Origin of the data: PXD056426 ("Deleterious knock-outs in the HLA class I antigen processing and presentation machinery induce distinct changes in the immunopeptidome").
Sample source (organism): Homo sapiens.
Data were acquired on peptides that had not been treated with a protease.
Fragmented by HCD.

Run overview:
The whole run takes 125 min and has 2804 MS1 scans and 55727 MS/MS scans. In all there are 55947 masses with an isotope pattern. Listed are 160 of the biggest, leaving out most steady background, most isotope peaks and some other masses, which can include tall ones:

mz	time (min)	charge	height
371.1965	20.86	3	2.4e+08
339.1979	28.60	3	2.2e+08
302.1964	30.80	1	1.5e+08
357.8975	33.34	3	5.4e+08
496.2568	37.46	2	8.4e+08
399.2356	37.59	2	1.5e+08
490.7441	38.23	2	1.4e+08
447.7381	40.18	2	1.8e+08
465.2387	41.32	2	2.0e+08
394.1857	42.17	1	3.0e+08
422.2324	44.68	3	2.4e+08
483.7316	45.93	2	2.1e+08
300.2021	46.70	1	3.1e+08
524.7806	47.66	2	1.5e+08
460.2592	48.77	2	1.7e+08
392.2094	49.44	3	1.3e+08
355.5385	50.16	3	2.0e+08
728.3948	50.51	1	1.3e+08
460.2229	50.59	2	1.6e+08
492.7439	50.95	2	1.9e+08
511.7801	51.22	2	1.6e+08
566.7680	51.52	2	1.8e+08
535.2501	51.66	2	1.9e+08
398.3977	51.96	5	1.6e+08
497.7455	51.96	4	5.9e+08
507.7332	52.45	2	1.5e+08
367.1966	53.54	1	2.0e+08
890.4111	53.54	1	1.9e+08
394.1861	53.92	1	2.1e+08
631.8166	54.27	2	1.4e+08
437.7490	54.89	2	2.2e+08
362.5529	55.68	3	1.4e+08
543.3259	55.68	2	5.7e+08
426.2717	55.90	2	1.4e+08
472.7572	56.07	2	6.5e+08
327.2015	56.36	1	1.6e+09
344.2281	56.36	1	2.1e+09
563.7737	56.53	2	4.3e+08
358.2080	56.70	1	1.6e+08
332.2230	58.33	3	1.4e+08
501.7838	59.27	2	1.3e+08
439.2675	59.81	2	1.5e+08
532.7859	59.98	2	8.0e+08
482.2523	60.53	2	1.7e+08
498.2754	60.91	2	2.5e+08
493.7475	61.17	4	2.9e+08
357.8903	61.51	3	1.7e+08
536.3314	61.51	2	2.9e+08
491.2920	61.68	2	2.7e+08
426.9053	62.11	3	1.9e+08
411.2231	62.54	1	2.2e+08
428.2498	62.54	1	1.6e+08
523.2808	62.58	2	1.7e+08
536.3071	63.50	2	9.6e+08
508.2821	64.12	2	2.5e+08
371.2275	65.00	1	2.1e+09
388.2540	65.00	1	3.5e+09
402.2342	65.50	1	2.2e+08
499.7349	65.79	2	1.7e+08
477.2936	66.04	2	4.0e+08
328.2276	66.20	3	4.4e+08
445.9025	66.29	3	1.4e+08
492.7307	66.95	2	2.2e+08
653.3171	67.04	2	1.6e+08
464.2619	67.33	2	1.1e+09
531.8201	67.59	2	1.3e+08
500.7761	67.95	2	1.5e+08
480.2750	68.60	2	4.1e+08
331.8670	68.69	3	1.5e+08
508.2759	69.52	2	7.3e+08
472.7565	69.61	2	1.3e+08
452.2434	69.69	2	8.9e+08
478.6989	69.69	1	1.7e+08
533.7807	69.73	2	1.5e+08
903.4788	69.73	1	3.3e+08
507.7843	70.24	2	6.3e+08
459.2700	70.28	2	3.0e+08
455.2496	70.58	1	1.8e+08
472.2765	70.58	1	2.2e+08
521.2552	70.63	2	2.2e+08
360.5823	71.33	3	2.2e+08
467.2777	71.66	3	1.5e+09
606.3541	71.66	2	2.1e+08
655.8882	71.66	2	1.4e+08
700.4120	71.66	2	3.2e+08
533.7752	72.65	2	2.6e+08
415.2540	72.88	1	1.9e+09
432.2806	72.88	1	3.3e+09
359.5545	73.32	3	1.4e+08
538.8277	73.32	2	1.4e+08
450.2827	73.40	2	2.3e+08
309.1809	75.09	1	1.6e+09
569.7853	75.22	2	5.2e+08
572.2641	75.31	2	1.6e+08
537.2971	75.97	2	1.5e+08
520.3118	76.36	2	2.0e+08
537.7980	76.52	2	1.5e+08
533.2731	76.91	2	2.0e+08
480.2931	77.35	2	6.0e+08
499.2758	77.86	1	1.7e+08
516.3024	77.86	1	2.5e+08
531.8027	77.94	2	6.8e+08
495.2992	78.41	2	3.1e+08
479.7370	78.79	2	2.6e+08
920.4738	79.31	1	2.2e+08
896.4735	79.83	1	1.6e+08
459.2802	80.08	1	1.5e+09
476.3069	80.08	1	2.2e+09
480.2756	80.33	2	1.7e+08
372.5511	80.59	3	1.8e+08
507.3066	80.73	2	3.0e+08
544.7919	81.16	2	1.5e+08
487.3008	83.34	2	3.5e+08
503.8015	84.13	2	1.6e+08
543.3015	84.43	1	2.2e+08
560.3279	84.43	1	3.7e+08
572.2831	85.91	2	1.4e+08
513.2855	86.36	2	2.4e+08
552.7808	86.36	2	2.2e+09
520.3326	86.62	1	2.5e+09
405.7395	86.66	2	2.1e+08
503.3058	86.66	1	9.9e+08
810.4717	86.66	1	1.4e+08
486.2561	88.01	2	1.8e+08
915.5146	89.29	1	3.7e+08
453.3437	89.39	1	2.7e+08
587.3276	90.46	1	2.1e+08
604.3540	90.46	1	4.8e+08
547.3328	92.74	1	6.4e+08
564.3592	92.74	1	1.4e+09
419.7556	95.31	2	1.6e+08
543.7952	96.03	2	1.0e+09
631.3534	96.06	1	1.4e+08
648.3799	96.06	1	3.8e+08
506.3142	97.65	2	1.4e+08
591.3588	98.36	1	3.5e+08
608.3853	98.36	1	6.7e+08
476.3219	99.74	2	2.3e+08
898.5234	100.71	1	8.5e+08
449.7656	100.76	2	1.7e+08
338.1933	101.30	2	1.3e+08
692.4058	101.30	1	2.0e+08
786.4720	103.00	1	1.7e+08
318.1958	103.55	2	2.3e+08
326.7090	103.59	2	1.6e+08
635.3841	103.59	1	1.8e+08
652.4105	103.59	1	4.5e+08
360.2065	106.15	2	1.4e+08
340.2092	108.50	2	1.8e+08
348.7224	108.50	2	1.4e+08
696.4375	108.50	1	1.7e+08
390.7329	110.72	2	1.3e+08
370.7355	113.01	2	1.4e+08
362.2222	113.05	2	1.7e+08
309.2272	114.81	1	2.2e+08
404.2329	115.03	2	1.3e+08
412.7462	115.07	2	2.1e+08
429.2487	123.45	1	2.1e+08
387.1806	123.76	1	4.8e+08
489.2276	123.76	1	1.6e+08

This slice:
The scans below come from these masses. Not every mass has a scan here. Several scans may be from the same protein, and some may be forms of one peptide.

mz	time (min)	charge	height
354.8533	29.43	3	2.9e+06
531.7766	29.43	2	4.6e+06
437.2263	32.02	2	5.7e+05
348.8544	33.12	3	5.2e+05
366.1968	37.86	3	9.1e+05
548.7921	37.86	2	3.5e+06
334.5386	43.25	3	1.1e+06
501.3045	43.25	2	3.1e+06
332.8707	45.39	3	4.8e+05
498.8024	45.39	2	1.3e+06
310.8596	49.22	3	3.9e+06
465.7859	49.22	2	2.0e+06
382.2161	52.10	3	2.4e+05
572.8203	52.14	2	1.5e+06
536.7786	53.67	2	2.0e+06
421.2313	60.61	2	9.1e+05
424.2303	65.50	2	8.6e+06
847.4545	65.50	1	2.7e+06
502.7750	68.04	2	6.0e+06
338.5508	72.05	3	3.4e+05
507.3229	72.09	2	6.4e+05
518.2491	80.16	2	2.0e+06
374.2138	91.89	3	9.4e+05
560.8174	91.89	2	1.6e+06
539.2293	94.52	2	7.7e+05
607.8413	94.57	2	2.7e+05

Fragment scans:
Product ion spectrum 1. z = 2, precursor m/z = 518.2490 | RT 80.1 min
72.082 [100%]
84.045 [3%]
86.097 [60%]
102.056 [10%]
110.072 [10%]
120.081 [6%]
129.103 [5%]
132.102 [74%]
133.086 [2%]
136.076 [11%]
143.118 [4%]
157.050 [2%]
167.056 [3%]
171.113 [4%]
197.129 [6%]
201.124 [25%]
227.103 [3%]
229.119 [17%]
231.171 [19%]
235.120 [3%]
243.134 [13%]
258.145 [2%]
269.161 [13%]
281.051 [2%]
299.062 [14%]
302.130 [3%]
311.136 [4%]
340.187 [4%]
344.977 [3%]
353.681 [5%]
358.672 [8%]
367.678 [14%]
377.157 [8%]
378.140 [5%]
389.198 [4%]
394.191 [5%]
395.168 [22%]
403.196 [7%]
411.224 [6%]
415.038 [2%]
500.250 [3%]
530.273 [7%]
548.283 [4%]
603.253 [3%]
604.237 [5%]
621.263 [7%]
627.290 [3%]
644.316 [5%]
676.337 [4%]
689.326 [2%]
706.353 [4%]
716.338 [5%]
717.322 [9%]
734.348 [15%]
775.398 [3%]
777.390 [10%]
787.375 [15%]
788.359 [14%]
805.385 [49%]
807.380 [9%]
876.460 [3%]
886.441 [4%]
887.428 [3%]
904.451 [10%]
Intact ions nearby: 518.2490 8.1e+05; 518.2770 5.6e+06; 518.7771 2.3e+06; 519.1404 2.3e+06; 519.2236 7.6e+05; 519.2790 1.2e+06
Peptide candidates: {"VEYNGGFHL": "99%"}
Peak assignments:
m/z 132.102: y1
m/z 269.161: y2
m/z 530.273: y5
m/z 644.316: y6
m/z 807.380: y7
m/z 229.119: b2
m/z 627.290: y6-17
m/z 201.124: a2
m/z 72.082: Imm-V
m/z 84.045: Imm-E-18
m/z 86.097: Imm-L/I
m/z 102.056: Imm-E
m/z 110.072: Imm-H
m/z 120.081: Imm-F
m/z 136.076: Imm-Y

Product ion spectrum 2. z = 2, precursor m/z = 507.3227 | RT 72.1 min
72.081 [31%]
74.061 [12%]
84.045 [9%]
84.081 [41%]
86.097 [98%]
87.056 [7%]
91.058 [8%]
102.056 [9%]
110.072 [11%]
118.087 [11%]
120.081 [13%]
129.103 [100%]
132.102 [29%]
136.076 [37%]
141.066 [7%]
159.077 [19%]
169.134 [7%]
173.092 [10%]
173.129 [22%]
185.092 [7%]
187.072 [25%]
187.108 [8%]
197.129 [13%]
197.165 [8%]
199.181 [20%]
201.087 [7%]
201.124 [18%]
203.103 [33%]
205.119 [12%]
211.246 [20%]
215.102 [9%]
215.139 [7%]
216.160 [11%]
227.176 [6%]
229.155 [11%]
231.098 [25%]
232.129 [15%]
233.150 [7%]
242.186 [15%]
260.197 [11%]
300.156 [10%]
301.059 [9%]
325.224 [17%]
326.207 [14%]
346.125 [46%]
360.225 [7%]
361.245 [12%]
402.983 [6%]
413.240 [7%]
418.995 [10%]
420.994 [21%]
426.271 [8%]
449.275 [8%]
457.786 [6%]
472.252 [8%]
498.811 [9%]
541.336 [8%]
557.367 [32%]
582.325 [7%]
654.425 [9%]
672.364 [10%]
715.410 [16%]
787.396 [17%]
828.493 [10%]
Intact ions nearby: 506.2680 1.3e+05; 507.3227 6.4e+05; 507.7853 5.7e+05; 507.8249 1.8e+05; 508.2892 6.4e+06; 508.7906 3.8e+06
Peptide candidates: {"KLDAILKNV": "99%"}
Peak assignments:
m/z 118.087: y1
m/z 232.129: y2
m/z 360.225: y3
m/z 242.186: b2
m/z 541.336: b5
m/z 654.425: b6
m/z 215.102: y2-17
m/z 498.811: prec-17(2+)
m/z 72.081: Imm-V
m/z 84.081: Imm-K-17
m/z 86.097: Imm-L/I
m/z 87.056: Imm-N

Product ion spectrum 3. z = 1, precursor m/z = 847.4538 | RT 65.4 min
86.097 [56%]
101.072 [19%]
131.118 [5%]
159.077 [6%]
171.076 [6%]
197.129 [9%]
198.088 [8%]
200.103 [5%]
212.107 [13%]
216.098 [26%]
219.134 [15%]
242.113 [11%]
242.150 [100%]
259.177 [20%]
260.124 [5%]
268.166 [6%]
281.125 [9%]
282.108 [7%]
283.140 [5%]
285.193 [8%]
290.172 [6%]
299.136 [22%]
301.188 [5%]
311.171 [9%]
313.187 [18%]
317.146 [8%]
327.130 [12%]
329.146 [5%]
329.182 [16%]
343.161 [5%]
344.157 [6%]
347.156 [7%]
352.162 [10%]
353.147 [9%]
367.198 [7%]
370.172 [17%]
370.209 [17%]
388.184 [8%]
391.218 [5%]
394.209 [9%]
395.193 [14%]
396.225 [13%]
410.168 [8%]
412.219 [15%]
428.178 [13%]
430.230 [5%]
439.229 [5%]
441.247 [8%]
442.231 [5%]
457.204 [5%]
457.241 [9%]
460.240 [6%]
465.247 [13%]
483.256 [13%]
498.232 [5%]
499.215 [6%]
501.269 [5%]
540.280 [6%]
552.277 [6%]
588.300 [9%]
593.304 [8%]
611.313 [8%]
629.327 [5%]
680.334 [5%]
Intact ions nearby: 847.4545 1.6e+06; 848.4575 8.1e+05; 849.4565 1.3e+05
Peptide candidates: {"GALQSTASL": "99%"}
Peak assignments:
m/z 219.134: y2
m/z 290.172: y3
m/z 391.218: y4
m/z 242.150: b3
m/z 370.209: b4
m/z 457.241: b5
m/z 629.327: b7
m/z 460.240: y5-18
m/z 588.300: y6-18
m/z 439.229: b5-18
m/z 540.280: b6-18
m/z 611.313: b7-18
m/z 101.072: a2
m/z 242.113: STA-18 internal
m/z 260.124: STA internal
m/z 299.136: QST-18 internal
m/z 311.171: LQS-18 internal
m/z 313.187: ALQ internal
m/z 317.146: QST internal
m/z 329.182: LQS internal
m/z 347.156: STAS internal
m/z 388.184: QSTA internal
m/z 430.230: LQST internal
m/z 86.097: Imm-L/I

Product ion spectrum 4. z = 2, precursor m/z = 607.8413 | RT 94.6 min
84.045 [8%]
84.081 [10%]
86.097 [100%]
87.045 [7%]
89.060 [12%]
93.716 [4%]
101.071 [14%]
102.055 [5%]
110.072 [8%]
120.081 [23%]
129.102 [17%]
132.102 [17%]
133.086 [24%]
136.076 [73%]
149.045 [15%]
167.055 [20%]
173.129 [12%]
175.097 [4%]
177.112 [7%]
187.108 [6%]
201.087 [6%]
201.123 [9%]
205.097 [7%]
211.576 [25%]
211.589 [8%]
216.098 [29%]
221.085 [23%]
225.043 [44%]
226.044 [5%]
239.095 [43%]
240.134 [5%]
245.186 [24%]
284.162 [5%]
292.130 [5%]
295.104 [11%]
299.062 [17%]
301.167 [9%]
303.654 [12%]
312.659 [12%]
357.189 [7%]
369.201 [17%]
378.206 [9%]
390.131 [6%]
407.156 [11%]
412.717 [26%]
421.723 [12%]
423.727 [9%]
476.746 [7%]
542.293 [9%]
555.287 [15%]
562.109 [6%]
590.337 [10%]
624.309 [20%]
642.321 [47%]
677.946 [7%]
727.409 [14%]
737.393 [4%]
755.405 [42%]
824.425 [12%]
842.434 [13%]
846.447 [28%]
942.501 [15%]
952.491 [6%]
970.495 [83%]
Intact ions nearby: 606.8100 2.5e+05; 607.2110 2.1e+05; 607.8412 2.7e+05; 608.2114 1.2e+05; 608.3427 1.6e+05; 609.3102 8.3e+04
Peptide candidates: {"REAPTSLSQLL": "99%"}
Peak assignments:
m/z 132.102: y1
m/z 245.186: y2
m/z 357.189: b3
m/z 555.287: b5
m/z 642.321: b6
m/z 755.405: b7
m/z 378.206: b7(2+)
m/z 842.434: b8
m/z 421.723: b8(2+)
m/z 970.495: b9
m/z 542.293: b10(2+)
m/z 624.309: b6-18
m/z 312.659: b6-18(2+)
m/z 737.393: b7-18
m/z 369.201: b7-18(2+)
m/z 824.425: b8-18
m/z 412.717: b8-18(2+)
m/z 952.491: b9-18
m/z 476.746: b9-18(2+)
m/z 727.409: a7
m/z 942.501: a9
m/z 173.129: SL-28 internal
m/z 201.087: EA internal
m/z 201.123: SL internal
m/z 216.098: SQ internal
m/z 84.045: Imm-E-18
m/z 86.097: Imm-L/I
m/z 101.071: Imm-Q
m/z 102.055: Imm-E

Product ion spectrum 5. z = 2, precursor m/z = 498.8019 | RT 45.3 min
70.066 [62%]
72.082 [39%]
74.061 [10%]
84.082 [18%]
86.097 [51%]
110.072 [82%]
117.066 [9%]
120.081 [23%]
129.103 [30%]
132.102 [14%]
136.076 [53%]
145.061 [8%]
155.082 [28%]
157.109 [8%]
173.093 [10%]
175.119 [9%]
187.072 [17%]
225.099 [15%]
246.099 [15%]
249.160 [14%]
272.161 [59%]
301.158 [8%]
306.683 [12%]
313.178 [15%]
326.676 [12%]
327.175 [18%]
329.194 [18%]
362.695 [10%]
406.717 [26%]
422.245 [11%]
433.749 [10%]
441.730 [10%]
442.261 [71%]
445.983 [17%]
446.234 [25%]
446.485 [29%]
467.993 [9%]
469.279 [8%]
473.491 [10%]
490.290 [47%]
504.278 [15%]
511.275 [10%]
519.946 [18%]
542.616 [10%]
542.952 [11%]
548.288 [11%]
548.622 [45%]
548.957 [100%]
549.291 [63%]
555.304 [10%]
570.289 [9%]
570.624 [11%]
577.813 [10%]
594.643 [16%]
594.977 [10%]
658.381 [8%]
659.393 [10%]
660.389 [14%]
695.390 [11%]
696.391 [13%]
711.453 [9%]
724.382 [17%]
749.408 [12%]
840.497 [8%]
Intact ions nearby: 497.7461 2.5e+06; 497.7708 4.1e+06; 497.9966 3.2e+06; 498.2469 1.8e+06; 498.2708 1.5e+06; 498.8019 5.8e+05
Peptide candidates: {"REAVRPGVL": "95%"}
Peak assignments:
m/z 132.102: y1
m/z 711.453: y7
m/z 840.497: y8
m/z 306.683: b5(2+)
m/z 749.408: b7-17
m/z 329.194: a3
m/z 490.290: prec-17(2+)
m/z 70.066: Imm-P
m/z 72.082: Imm-V
m/z 86.097: Imm-L/I

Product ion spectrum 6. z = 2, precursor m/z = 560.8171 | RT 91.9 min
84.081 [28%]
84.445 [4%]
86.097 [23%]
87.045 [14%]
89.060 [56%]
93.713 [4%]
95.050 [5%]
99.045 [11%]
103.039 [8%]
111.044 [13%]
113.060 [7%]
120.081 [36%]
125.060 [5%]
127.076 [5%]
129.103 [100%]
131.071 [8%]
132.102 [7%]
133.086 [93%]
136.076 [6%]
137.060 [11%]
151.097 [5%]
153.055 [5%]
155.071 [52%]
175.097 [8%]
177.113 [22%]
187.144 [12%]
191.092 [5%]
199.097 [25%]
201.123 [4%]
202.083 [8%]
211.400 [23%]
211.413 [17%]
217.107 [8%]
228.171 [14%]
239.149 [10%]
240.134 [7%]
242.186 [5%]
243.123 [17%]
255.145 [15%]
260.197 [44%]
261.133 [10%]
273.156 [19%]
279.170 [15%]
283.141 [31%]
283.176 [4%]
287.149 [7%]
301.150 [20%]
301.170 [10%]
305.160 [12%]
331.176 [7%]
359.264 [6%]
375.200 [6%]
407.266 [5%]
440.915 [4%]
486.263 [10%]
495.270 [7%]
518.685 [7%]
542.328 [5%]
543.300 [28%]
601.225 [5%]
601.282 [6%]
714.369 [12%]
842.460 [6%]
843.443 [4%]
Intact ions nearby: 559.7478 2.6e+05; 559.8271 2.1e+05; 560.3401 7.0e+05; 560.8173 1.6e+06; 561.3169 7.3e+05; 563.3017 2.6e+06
Peptide candidates: {"KEEDVLKFL": "95%"}
Peak assignments:
m/z 132.102: y1
m/z 279.170: y2
m/z 407.266: y3
m/z 601.282: b5
m/z 301.150: b5(2+)
m/z 714.369: b6
m/z 842.460: b7
m/z 495.270: b8(2+)
m/z 240.134: b2-18
m/z 486.263: b8-18(2+)
m/z 84.081: Imm-K-17
m/z 86.097: Imm-L/I
m/z 120.081: Imm-F

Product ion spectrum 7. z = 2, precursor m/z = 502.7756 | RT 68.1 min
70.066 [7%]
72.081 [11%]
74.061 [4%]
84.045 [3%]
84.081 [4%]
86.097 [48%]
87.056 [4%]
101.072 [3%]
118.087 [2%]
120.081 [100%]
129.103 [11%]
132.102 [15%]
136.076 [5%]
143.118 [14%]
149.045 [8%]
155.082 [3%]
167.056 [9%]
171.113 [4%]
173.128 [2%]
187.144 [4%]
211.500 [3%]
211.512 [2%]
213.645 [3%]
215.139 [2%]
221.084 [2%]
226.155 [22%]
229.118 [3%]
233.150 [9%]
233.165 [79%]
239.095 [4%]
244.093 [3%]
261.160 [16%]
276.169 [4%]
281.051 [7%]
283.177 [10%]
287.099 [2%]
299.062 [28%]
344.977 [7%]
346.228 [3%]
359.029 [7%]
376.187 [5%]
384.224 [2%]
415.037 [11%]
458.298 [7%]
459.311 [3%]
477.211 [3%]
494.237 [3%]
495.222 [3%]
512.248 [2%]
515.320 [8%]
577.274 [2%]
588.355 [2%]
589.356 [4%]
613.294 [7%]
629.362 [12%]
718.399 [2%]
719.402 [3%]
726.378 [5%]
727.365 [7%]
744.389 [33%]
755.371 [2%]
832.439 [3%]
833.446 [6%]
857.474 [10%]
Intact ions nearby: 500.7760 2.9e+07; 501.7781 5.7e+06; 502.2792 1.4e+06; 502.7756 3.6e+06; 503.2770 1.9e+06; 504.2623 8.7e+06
Peptide candidates: {"FLDNGPKTI": "99%"}
Peak assignments:
m/z 132.102: y1
m/z 233.150: y2
m/z 458.298: y4
m/z 515.320: y5
m/z 629.362: y6
m/z 744.389: y7
m/z 857.474: y8
m/z 261.160: b2
m/z 376.187: b3
m/z 215.139: y2-18
m/z 726.378: y7-18
m/z 727.365: y7-17
m/z 755.371: b7-17
m/z 233.165: a2
m/z 155.082: GP internal
m/z 226.155: PK internal
m/z 229.118: LD internal
m/z 283.177: GPK internal
m/z 287.099: DNG internal
m/z 384.224: GPKT internal
m/z 70.066: Imm-P
m/z 74.061: Imm-T
m/z 84.081: Imm-K-17
m/z 86.097: Imm-L/I
m/z 87.056: Imm-N
m/z 120.081: Imm-F

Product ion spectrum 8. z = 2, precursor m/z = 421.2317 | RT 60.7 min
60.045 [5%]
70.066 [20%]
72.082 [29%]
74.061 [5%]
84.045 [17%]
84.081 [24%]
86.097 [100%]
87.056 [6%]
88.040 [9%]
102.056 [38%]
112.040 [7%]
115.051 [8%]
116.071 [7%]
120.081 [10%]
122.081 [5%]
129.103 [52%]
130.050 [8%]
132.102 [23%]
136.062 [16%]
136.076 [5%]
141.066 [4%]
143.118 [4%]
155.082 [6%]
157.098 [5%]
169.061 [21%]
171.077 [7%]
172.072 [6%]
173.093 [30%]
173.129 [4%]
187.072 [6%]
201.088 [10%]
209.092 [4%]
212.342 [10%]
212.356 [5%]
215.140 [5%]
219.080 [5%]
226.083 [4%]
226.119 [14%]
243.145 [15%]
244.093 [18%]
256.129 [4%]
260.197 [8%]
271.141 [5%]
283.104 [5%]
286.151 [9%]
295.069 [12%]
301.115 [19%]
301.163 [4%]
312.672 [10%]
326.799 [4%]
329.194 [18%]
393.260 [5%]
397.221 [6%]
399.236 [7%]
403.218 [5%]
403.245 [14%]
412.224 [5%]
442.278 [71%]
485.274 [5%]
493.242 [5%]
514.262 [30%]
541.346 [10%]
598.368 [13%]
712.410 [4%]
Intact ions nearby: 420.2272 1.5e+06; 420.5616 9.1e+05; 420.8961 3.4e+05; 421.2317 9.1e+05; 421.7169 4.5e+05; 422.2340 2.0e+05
Peptide candidates: {"(+42.01)-SGGGVIRGP": "99%"}
Peak assignments:
m/z 116.071: y1
m/z 173.093: y2
m/z 329.194: y3
m/z 442.278: y4
m/z 541.346: y5
m/z 598.368: y6
m/z 712.410: y8
m/z 130.050: b1
m/z 187.072: b2
m/z 244.093: b3
m/z 301.115: b4
m/z 155.082: y2-18
m/z 169.061: b2-18
m/z 226.083: b3-18
m/z 283.104: b4-18
m/z 102.056: a1
m/z 412.224: prec-18(2+)
m/z 87.056: GG-28 internal
m/z 115.051: GG internal
m/z 129.103: GV-28 internal
m/z 157.098: GV internal
m/z 172.072: GGG internal
m/z 271.141: GGGV internal
m/z 60.045: Imm-S
m/z 70.066: Imm-P
m/z 72.082: Imm-V
m/z 86.097: Imm-L/I

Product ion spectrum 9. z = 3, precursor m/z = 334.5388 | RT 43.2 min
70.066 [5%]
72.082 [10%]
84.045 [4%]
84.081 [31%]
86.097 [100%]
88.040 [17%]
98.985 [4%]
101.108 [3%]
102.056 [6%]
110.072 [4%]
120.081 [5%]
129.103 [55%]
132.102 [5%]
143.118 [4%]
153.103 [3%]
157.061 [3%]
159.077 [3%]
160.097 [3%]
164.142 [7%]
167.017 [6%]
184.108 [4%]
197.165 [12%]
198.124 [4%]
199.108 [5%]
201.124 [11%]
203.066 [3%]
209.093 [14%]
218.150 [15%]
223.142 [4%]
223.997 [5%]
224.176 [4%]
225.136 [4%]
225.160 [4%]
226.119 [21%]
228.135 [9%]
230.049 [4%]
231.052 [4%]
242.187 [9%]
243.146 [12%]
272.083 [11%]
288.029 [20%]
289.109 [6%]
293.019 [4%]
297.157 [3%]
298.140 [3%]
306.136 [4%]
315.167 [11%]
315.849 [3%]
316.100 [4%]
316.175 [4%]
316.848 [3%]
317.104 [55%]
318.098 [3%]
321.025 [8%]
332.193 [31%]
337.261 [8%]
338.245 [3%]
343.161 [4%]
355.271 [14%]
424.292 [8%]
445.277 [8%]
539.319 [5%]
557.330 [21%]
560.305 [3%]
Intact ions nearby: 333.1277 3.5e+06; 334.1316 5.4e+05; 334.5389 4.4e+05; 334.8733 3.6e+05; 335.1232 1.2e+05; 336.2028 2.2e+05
Peptide candidates: {"KLISDINKA": "99%"}
Peak assignments:
m/z 218.150: y2
m/z 332.193: y3
m/z 445.277: y4
m/z 223.142: y4(2+)
m/z 560.305: y5
m/z 242.187: b2
m/z 355.271: b3
m/z 557.330: b5
m/z 201.124: y2-17
m/z 315.167: y3-17
m/z 224.176: b2-18
m/z 225.160: b2-17
m/z 337.261: b3-18
m/z 338.245: b3-17
m/z 424.292: b4-18
m/z 539.319: b5-18
m/z 101.108: a1
m/z 343.161: DIN internal
m/z 84.081: Imm-K-17
m/z 86.097: Imm-L/I
m/z 88.040: Imm-D

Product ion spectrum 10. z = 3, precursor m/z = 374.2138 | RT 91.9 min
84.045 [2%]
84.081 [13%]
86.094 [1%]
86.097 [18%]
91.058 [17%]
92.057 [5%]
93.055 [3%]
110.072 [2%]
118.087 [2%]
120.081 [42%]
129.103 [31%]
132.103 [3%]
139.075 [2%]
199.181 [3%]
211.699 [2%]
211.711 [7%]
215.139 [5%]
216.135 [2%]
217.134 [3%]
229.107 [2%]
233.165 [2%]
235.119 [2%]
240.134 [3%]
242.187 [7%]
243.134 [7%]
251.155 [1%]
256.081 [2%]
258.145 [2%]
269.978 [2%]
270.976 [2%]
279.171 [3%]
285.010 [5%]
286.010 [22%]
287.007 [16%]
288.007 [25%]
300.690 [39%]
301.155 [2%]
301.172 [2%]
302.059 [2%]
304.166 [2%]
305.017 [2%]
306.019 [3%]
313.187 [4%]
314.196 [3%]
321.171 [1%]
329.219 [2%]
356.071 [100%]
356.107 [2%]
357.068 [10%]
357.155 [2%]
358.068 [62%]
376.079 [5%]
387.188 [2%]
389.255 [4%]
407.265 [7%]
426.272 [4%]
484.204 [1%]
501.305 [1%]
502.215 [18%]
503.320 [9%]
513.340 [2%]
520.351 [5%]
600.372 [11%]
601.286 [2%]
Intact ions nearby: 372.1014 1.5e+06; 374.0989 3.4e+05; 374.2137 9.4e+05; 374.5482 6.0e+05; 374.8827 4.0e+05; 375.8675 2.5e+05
Same neutral mass as scan 6, at another charge and at about the same time. Recurring here: scan 6's b5, y1, y2 and y3.
Peptide candidates: {"KEEDVLKFL": "99%"}
Peak assignments:
m/z 132.103: y1
m/z 279.171: y2
m/z 407.265: y3
m/z 520.351: y4
m/z 258.145: b2
m/z 387.188: b3
m/z 502.215: b4
m/z 601.286: b5
m/z 389.255: y3-18
m/z 503.320: y4-17
m/z 240.134: b2-18
m/z 484.204: b4-18
m/z 84.045: Imm-E-18
m/z 84.081: Imm-K-17
m/z 86.097: Imm-L/I
m/z 120.081: Imm-F

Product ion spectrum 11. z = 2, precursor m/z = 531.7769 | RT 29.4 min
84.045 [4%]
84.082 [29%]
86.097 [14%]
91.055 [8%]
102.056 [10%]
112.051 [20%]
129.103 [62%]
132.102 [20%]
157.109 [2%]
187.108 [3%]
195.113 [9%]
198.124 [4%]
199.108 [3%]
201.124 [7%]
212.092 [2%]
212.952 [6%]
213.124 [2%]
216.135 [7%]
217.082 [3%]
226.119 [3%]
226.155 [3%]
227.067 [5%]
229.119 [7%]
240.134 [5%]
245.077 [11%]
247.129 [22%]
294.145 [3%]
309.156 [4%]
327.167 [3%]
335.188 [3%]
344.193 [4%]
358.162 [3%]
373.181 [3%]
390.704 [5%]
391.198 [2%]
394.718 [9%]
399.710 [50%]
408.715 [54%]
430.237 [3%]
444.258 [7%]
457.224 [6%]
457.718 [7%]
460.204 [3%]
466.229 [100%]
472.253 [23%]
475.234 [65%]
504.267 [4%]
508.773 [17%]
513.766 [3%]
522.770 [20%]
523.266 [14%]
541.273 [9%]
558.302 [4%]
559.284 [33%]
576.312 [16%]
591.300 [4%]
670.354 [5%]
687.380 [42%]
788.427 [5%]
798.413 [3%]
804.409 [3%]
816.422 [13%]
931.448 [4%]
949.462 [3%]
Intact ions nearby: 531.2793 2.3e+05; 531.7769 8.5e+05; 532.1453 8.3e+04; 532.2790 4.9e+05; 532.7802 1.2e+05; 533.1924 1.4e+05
Peptide candidates: {"RESVSKEDL": "90%", "RDSISKEDL": "10%"}
The fragments do not clearly separate these candidates.
Peak assignments for the leading candidate:
m/z 132.102: y1
m/z 247.129: y2
m/z 504.267: y4
m/z 591.300: y5
m/z 373.181: b3
m/z 472.253: b4
m/z 559.284: b5
m/z 687.380: b6
m/z 344.193: b6(2+)
m/z 816.422: b7
m/z 408.715: b7(2+)
m/z 931.448: b8
m/z 466.229: b8(2+)
m/z 229.119: y2-18
m/z 358.162: y3-18
m/z 541.273: b5-18
m/z 670.354: b6-17
m/z 335.188: b6-18(2+)
m/z 798.413: b7-18
m/z 399.710: b7-18(2+)
m/z 457.224: b8-18(2+)
m/z 457.718: b8-17(2+)
m/z 444.258: a4
m/z 788.427: a7
m/z 522.770: prec-18(2+)
m/z 523.266: prec-17(2+)
m/z 187.108: SV internal
m/z 198.124: SK-18 internal
m/z 216.135: SK internal
m/z 217.082: ES internal
m/z 227.067: ED-18 internal
m/z 245.077: ED internal
m/z 460.204: SKED internal
m/z 84.045: Imm-E-18
m/z 84.082: Imm-K-17
m/z 86.097: Imm-L/I
m/z 102.056: Imm-E

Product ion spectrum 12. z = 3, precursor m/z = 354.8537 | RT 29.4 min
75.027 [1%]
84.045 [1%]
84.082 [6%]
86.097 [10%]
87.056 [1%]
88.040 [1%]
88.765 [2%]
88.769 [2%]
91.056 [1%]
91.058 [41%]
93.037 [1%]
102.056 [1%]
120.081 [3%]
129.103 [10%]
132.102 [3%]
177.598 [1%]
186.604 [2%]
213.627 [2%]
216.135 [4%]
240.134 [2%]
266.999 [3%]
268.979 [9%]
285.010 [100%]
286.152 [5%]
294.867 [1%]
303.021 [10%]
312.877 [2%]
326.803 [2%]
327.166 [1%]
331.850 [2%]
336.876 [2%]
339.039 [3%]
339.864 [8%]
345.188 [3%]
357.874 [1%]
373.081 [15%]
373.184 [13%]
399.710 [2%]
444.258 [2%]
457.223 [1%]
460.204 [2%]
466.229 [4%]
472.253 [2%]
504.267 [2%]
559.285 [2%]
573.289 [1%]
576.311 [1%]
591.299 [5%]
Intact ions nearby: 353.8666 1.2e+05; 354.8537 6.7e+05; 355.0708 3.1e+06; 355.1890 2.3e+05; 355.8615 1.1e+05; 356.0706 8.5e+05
The same neutral mass as scan 11, at another charge and at about the same time. Recurring here: scan 11's b3, b4, b5, b8(2+), y1, y4 and y5.
Peptide candidates: {"RESVSKEDL": "99%"}
Peak assignments:
m/z 132.102: y1
m/z 504.267: y4
m/z 591.299: y5
m/z 286.152: b2
m/z 373.184: b3
m/z 472.253: b4
m/z 559.285: b5
m/z 466.229: b8(2+)
m/z 573.289: y5-18
m/z 399.710: b7-18(2+)
m/z 457.223: b8-18(2+)
m/z 345.188: a3
m/z 444.258: a4
m/z 84.045: Imm-E-18
m/z 84.082: Imm-K-17
m/z 86.097: Imm-L/I
m/z 88.040: Imm-D
m/z 102.056: Imm-E

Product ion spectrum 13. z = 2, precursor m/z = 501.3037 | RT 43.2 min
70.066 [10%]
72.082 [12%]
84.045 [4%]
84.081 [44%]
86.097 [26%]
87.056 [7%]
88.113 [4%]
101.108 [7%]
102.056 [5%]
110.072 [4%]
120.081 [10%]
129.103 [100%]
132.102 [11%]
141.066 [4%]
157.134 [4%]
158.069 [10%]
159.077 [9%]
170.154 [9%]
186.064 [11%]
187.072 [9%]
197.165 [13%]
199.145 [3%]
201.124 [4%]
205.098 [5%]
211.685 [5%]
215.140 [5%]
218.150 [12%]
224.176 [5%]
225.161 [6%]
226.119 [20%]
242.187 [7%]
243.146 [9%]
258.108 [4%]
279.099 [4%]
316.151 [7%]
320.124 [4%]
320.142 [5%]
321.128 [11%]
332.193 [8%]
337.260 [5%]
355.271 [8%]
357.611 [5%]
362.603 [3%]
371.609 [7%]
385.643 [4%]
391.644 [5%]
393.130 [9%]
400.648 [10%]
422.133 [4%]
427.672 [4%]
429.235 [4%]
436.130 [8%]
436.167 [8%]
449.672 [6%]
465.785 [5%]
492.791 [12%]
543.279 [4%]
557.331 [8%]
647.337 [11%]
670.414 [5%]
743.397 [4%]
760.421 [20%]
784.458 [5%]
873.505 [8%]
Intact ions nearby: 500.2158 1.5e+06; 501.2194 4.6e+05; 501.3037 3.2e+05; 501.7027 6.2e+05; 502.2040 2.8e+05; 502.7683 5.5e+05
The same neutral mass as scan 9, at another charge and at about the same time. The peaks in common include that scan's b2, b3, b5, y2 and y3.
Peptide candidates: {"KLISDINKA": "99%"}
Peak assignments:
m/z 218.150: y2
m/z 332.193: y3
m/z 647.337: y6
m/z 760.421: y7
m/z 873.505: y8
m/z 242.187: b2
m/z 355.271: b3
m/z 557.331: b5
m/z 670.414: b6
m/z 784.458: b7
m/z 201.124: y2-17
m/z 543.279: y5-17
m/z 743.397: y7-17
m/z 224.176: b2-18
m/z 225.161: b2-17
m/z 337.260: b3-18
m/z 101.108: a1
m/z 492.791: prec-17(2+)
m/z 316.151: ISD internal
m/z 429.235: LISD internal
m/z 84.081: Imm-K-17
m/z 86.097: Imm-L/I
m/z 87.056: Imm-N

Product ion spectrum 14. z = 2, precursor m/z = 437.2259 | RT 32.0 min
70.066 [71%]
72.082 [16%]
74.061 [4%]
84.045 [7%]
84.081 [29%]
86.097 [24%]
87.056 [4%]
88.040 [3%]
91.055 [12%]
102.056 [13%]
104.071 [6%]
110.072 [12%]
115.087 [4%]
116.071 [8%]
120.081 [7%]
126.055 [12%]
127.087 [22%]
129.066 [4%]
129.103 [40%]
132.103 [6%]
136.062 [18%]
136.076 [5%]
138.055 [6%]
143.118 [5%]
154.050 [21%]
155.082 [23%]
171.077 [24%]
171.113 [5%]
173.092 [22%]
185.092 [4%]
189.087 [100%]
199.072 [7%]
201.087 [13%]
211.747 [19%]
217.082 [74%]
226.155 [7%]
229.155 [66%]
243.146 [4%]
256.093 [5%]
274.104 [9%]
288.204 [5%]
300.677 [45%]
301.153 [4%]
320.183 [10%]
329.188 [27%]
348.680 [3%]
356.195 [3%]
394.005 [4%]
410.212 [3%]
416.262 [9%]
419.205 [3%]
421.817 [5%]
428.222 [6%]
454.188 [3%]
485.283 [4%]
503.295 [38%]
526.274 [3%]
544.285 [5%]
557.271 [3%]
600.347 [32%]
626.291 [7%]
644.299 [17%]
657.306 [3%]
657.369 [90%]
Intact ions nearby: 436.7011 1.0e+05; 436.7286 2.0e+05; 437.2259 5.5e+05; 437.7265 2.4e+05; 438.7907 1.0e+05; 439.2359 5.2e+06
Peptide candidates: {"SEGPSQRL": "99%"}
Peak assignments:
m/z 132.103: y1
m/z 288.204: y2
m/z 416.262: y3
m/z 503.295: y4
m/z 600.347: y5
m/z 300.677: y5(2+)
m/z 657.369: y6
m/z 329.188: y6(2+)
m/z 217.082: b2
m/z 274.104: b3
m/z 485.283: y4-18
m/z 243.146: y4-18(2+)
m/z 320.183: y6-18(2+)
m/z 199.072: b2-18
m/z 256.093: b3-18
m/z 189.087: a2
m/z 428.222: prec-18(2+)
m/z 127.087: GP-28 internal
m/z 155.082: GP internal
m/z 185.092: PS internal
m/z 70.066: Imm-P
m/z 84.045: Imm-E-18
m/z 86.097: Imm-L/I
m/z 102.056: Imm-E

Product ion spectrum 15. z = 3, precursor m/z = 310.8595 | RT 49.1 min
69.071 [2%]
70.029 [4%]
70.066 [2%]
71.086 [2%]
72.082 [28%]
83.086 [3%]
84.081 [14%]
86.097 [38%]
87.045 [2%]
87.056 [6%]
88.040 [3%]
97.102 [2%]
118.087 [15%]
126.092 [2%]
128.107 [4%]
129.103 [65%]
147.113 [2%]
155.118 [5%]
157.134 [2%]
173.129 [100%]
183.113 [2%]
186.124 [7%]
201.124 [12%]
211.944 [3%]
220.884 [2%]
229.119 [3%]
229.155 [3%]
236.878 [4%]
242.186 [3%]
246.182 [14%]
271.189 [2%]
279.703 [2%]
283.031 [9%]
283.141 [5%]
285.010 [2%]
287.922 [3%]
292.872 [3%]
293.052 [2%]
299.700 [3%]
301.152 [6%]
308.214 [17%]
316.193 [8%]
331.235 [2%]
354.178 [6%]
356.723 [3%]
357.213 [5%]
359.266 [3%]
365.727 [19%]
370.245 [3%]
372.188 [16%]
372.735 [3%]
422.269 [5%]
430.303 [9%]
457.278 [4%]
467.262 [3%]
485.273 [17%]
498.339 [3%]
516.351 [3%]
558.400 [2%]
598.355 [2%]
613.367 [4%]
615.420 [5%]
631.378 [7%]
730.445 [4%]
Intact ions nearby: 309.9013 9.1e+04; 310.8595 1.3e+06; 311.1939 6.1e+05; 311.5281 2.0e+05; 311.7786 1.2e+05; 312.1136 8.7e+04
Peptide candidates: {"SLDGKAIKV": "99%"}
Peak assignments:
m/z 118.087: y1
m/z 246.182: y2
m/z 359.266: y3
m/z 430.303: y4
m/z 558.400: y5
m/z 279.703: y5(2+)
m/z 615.420: y6
m/z 308.214: y6(2+)
m/z 730.445: y7
m/z 365.727: y7(2+)
m/z 422.269: y8(2+)
m/z 201.124: b2
m/z 229.155: y2-17
m/z 271.189: y5-17(2+)
m/z 299.700: y6-17(2+)
m/z 356.723: y7-18(2+)
m/z 357.213: y7-17(2+)
m/z 183.113: b2-18
m/z 173.129: a2
m/z 186.124: GK internal
m/z 229.119: LD internal
m/z 242.186: IK internal
m/z 301.152: DGK internal
m/z 370.245: GKAI internal
m/z 372.188: DGKA internal
m/z 72.082: Imm-V
m/z 84.081: Imm-K-17
m/z 86.097: Imm-L/I
m/z 88.040: Imm-D

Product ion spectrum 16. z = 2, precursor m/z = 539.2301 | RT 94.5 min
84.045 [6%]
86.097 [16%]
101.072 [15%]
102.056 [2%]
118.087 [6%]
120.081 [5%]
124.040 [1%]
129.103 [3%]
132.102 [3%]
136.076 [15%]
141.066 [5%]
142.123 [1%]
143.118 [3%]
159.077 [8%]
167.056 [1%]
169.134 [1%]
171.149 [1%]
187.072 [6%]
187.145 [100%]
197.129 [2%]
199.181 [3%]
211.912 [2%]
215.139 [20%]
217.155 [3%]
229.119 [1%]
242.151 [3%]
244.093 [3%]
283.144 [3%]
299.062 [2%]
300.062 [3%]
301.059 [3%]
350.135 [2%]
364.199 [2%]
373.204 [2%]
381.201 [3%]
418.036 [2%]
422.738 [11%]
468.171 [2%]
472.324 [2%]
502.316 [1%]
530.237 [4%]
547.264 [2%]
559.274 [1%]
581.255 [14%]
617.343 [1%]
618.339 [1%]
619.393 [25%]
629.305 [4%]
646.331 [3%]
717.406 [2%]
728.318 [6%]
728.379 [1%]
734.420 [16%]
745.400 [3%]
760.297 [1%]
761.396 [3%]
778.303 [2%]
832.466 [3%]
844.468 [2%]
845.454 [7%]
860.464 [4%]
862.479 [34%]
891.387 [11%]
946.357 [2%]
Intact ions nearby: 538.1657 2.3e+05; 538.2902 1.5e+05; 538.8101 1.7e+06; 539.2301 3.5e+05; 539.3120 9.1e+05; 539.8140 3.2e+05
Peptide candidates: no reliable match
Several fragments fit a peptide of similar m/z: TLQDFRVVV (2+, m/z 538.81): y1 118.087, b2 215.139, y2 217.155, y4 472.324, y5 619.393, y6 734.420, b6 761.396, b7 860.464, y7 862.479

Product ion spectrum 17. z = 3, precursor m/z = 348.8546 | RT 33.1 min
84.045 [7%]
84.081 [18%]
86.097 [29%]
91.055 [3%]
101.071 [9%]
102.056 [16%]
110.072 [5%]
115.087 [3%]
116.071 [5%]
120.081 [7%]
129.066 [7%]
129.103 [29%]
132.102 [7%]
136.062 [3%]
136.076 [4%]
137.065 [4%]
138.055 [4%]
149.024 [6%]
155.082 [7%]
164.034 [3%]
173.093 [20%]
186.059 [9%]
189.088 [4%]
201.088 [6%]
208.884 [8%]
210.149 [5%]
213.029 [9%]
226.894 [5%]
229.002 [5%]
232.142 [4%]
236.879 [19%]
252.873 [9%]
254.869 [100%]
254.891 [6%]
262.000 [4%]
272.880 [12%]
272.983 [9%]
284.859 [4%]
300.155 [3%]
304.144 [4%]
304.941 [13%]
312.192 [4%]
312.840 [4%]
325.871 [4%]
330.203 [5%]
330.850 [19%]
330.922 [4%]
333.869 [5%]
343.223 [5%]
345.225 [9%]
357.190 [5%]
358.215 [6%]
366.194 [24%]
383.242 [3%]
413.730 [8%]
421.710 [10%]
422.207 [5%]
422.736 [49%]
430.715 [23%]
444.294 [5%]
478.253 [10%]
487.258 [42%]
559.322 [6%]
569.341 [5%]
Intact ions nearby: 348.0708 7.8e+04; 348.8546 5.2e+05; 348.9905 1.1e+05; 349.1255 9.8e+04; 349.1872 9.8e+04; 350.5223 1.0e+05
Peptide candidates: {"AEERDVGRL": "90%", "AEERLAREA": "10%"}
The fragments do not clearly separate these candidates.
Peak assignments for the leading candidate:
m/z 132.102: y1
m/z 345.225: y3
m/z 444.294: y4
m/z 559.322: y5
m/z 358.215: y6(2+)
m/z 422.736: y7(2+)
m/z 487.258: y8(2+)
m/z 201.088: b2
m/z 413.730: y7-18(2+)
m/z 478.253: y8-18(2+)
m/z 173.093: a2
m/z 84.045: Imm-E-18
m/z 86.097: Imm-L/I
m/z 102.056: Imm-E

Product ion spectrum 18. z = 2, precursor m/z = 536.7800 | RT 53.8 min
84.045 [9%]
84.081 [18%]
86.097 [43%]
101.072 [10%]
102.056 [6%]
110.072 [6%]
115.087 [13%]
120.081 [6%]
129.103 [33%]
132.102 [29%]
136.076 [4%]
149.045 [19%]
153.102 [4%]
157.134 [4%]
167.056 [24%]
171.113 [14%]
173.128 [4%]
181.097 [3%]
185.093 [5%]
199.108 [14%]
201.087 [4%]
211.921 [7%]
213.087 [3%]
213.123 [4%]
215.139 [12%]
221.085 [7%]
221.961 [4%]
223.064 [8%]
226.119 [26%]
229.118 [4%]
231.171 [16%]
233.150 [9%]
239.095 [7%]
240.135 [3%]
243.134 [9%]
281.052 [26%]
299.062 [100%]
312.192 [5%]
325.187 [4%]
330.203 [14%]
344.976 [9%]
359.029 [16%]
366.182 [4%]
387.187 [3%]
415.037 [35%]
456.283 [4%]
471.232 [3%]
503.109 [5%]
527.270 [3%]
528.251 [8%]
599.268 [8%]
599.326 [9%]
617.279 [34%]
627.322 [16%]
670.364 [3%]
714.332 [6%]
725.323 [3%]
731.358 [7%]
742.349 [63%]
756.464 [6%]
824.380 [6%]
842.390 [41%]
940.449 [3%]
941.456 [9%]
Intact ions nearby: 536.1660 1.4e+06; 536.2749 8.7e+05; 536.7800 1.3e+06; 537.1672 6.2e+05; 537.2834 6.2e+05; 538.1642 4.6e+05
Peptide candidates: {"KEETEPQVL": "99%"}
Peak assignments:
m/z 132.102: y1
m/z 231.171: y2
m/z 456.283: y4
m/z 387.187: b3
m/z 617.279: b5
m/z 714.332: b6
m/z 842.390: b7
m/z 941.456: b8
m/z 471.232: b8(2+)
m/z 240.135: b2-18
m/z 599.268: b5-18
m/z 824.380: b7-18
m/z 325.187: PQV internal
m/z 84.045: Imm-E-18
m/z 84.081: Imm-K-17
m/z 86.097: Imm-L/I
m/z 101.072: Imm-Q
m/z 102.056: Imm-E

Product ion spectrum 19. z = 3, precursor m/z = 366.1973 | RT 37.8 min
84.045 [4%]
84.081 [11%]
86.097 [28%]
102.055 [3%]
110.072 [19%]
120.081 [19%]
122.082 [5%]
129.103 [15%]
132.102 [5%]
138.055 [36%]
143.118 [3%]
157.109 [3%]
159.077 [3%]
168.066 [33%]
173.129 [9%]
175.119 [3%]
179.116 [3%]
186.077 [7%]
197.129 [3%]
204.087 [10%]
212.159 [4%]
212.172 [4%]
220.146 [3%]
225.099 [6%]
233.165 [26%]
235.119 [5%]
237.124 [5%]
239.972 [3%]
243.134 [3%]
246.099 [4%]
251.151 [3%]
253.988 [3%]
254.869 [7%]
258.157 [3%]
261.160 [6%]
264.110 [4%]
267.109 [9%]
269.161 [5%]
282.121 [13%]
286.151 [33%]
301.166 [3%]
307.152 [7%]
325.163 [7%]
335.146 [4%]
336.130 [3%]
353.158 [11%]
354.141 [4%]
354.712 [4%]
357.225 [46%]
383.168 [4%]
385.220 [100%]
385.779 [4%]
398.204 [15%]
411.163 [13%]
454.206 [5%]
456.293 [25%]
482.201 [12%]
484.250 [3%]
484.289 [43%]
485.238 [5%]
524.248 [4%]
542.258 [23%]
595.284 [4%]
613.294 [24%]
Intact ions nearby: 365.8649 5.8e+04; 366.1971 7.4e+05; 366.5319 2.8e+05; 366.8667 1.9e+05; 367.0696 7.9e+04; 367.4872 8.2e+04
Peptide candidates: {"REVVAGSHEL": "99%"}
Peak assignments:
m/z 132.102: y1
m/z 398.204: y3
m/z 485.238: y4
m/z 542.258: y5
m/z 613.294: y6
m/z 307.152: y6(2+)
m/z 286.151: b2
m/z 385.220: b3
m/z 484.289: b4
m/z 243.134: y2-18
m/z 524.248: y5-18
m/z 595.284: y6-18
m/z 269.161: b5-18(2+)
m/z 258.157: a2
m/z 357.225: a3
m/z 456.293: a4
m/z 225.099: SH internal
m/z 264.110: GSH-18 internal
m/z 267.109: HE internal
m/z 282.121: GSH internal
m/z 336.130: SHE-18 internal
m/z 353.158: AGSH internal
m/z 354.141: SHE internal
m/z 411.163: GSHE internal
m/z 84.045: Imm-E-18
m/z 86.097: Imm-L/I
m/z 102.055: Imm-E
m/z 110.072: Imm-H

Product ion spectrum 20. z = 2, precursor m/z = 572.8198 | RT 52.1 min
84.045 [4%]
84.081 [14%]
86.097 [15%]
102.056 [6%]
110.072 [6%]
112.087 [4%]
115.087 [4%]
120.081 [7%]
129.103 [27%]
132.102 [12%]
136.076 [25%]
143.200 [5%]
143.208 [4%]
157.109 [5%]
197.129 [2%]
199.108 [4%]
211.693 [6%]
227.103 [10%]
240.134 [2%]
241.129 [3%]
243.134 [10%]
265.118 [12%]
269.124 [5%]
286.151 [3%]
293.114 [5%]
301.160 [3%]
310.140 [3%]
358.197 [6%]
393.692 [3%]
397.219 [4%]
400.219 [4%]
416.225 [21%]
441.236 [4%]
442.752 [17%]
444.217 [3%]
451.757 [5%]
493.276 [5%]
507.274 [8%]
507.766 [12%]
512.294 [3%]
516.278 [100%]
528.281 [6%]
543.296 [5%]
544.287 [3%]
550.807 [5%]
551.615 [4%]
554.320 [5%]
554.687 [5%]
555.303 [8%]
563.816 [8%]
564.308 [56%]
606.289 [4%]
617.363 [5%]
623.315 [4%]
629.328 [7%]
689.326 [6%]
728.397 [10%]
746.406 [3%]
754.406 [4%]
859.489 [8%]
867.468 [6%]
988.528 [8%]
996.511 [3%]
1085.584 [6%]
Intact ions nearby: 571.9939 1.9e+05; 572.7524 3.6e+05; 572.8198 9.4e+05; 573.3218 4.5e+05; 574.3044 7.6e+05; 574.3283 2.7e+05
Peptide candidates: {"RELETVREL": "99%"}
Peak assignments:
m/z 132.102: y1
m/z 617.363: y5
m/z 746.406: y6
m/z 859.489: y7
m/z 988.528: y8
m/z 286.151: b2
m/z 528.281: b4
m/z 629.328: b5
m/z 728.397: b6
m/z 442.752: b7(2+)
m/z 507.274: b8(2+)
m/z 243.134: y2-18
m/z 400.219: y3-17
m/z 269.124: b2-17
m/z 867.468: b7-17
m/z 996.511: b8-17
m/z 563.816: prec-18(2+)
m/z 564.308: prec-17(2+)
m/z 84.045: Imm-E-18
m/z 86.097: Imm-L/I
m/z 102.056: Imm-E
m/z 112.087: Imm-R-17

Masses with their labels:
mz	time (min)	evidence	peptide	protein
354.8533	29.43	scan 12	RESVSKEDL	PANK3
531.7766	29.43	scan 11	RESVSKEDL	PANK3
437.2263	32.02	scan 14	SEGPSQRL	DLGAP5
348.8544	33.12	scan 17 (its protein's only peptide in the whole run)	AEERDVGRL	DOHH (rests on one peptide)
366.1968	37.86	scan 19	REVVAGSHEL	SPTBN1
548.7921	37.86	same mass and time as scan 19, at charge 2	REVVAGSHEL	SPTBN1
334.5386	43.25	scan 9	KLISDINKA	SPTBN1
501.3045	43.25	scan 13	KLISDINKA	SPTBN1
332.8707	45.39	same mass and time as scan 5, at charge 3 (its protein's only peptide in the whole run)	REAVRPGVL	ADO (rests on one peptide)
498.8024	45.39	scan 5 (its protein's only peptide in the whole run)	REAVRPGVL	ADO (rests on one peptide)
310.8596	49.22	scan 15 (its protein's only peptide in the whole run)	SLDGKAIKV	RBMX (or a close relative) (rests on one peptide)
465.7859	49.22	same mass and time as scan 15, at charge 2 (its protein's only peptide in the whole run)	SLDGKAIKV	RBMX (or a close relative) (rests on one peptide)
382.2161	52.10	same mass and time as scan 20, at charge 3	RELETVREL	TLN1
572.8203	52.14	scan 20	RELETVREL	TLN1
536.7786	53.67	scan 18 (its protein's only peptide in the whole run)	KEETEPQVL	THUMPD3 (rests on one peptide)
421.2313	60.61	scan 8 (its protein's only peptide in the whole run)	(+42.01)-SGGGVIRGP	SRSF1 (rests on one peptide)
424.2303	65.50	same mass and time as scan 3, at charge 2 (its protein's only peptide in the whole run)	GALQSTASL	CD24 (rests on one peptide)
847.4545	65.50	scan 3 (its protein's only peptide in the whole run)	GALQSTASL	CD24 (rests on one peptide)
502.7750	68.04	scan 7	FLDNGPKTI	EIF4G2
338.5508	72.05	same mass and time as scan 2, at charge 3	KLDAILKNV	NCOA6
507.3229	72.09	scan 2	KLDAILKNV	NCOA6
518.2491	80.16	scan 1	VEYNGGFHL	PDZD8
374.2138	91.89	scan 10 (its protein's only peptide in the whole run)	KEEDVLKFL	RPSA2 (or a close relative) (rests on one peptide)
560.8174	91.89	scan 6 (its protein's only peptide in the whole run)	KEEDVLKFL	RPSA2 (or a close relative) (rests on one peptide)
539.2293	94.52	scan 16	unassigned	-
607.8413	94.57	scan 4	REAPTSLSQLL	NCOA6

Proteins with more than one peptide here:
- Scans 2 and 4: 2 peptides of Nuclear receptor coactivator 6 (NCOA6, Q14686). These scans cover residues 64-72 and 1485-1495 of its 2063 residues.
- Scans 9, 13 and 19: 2 peptides of Spectrin beta chain, non-erythrocytic 1 (SPTBN1, Q01082). These scans cover residues 387-395 and 1717-1726 of its 2364 residues.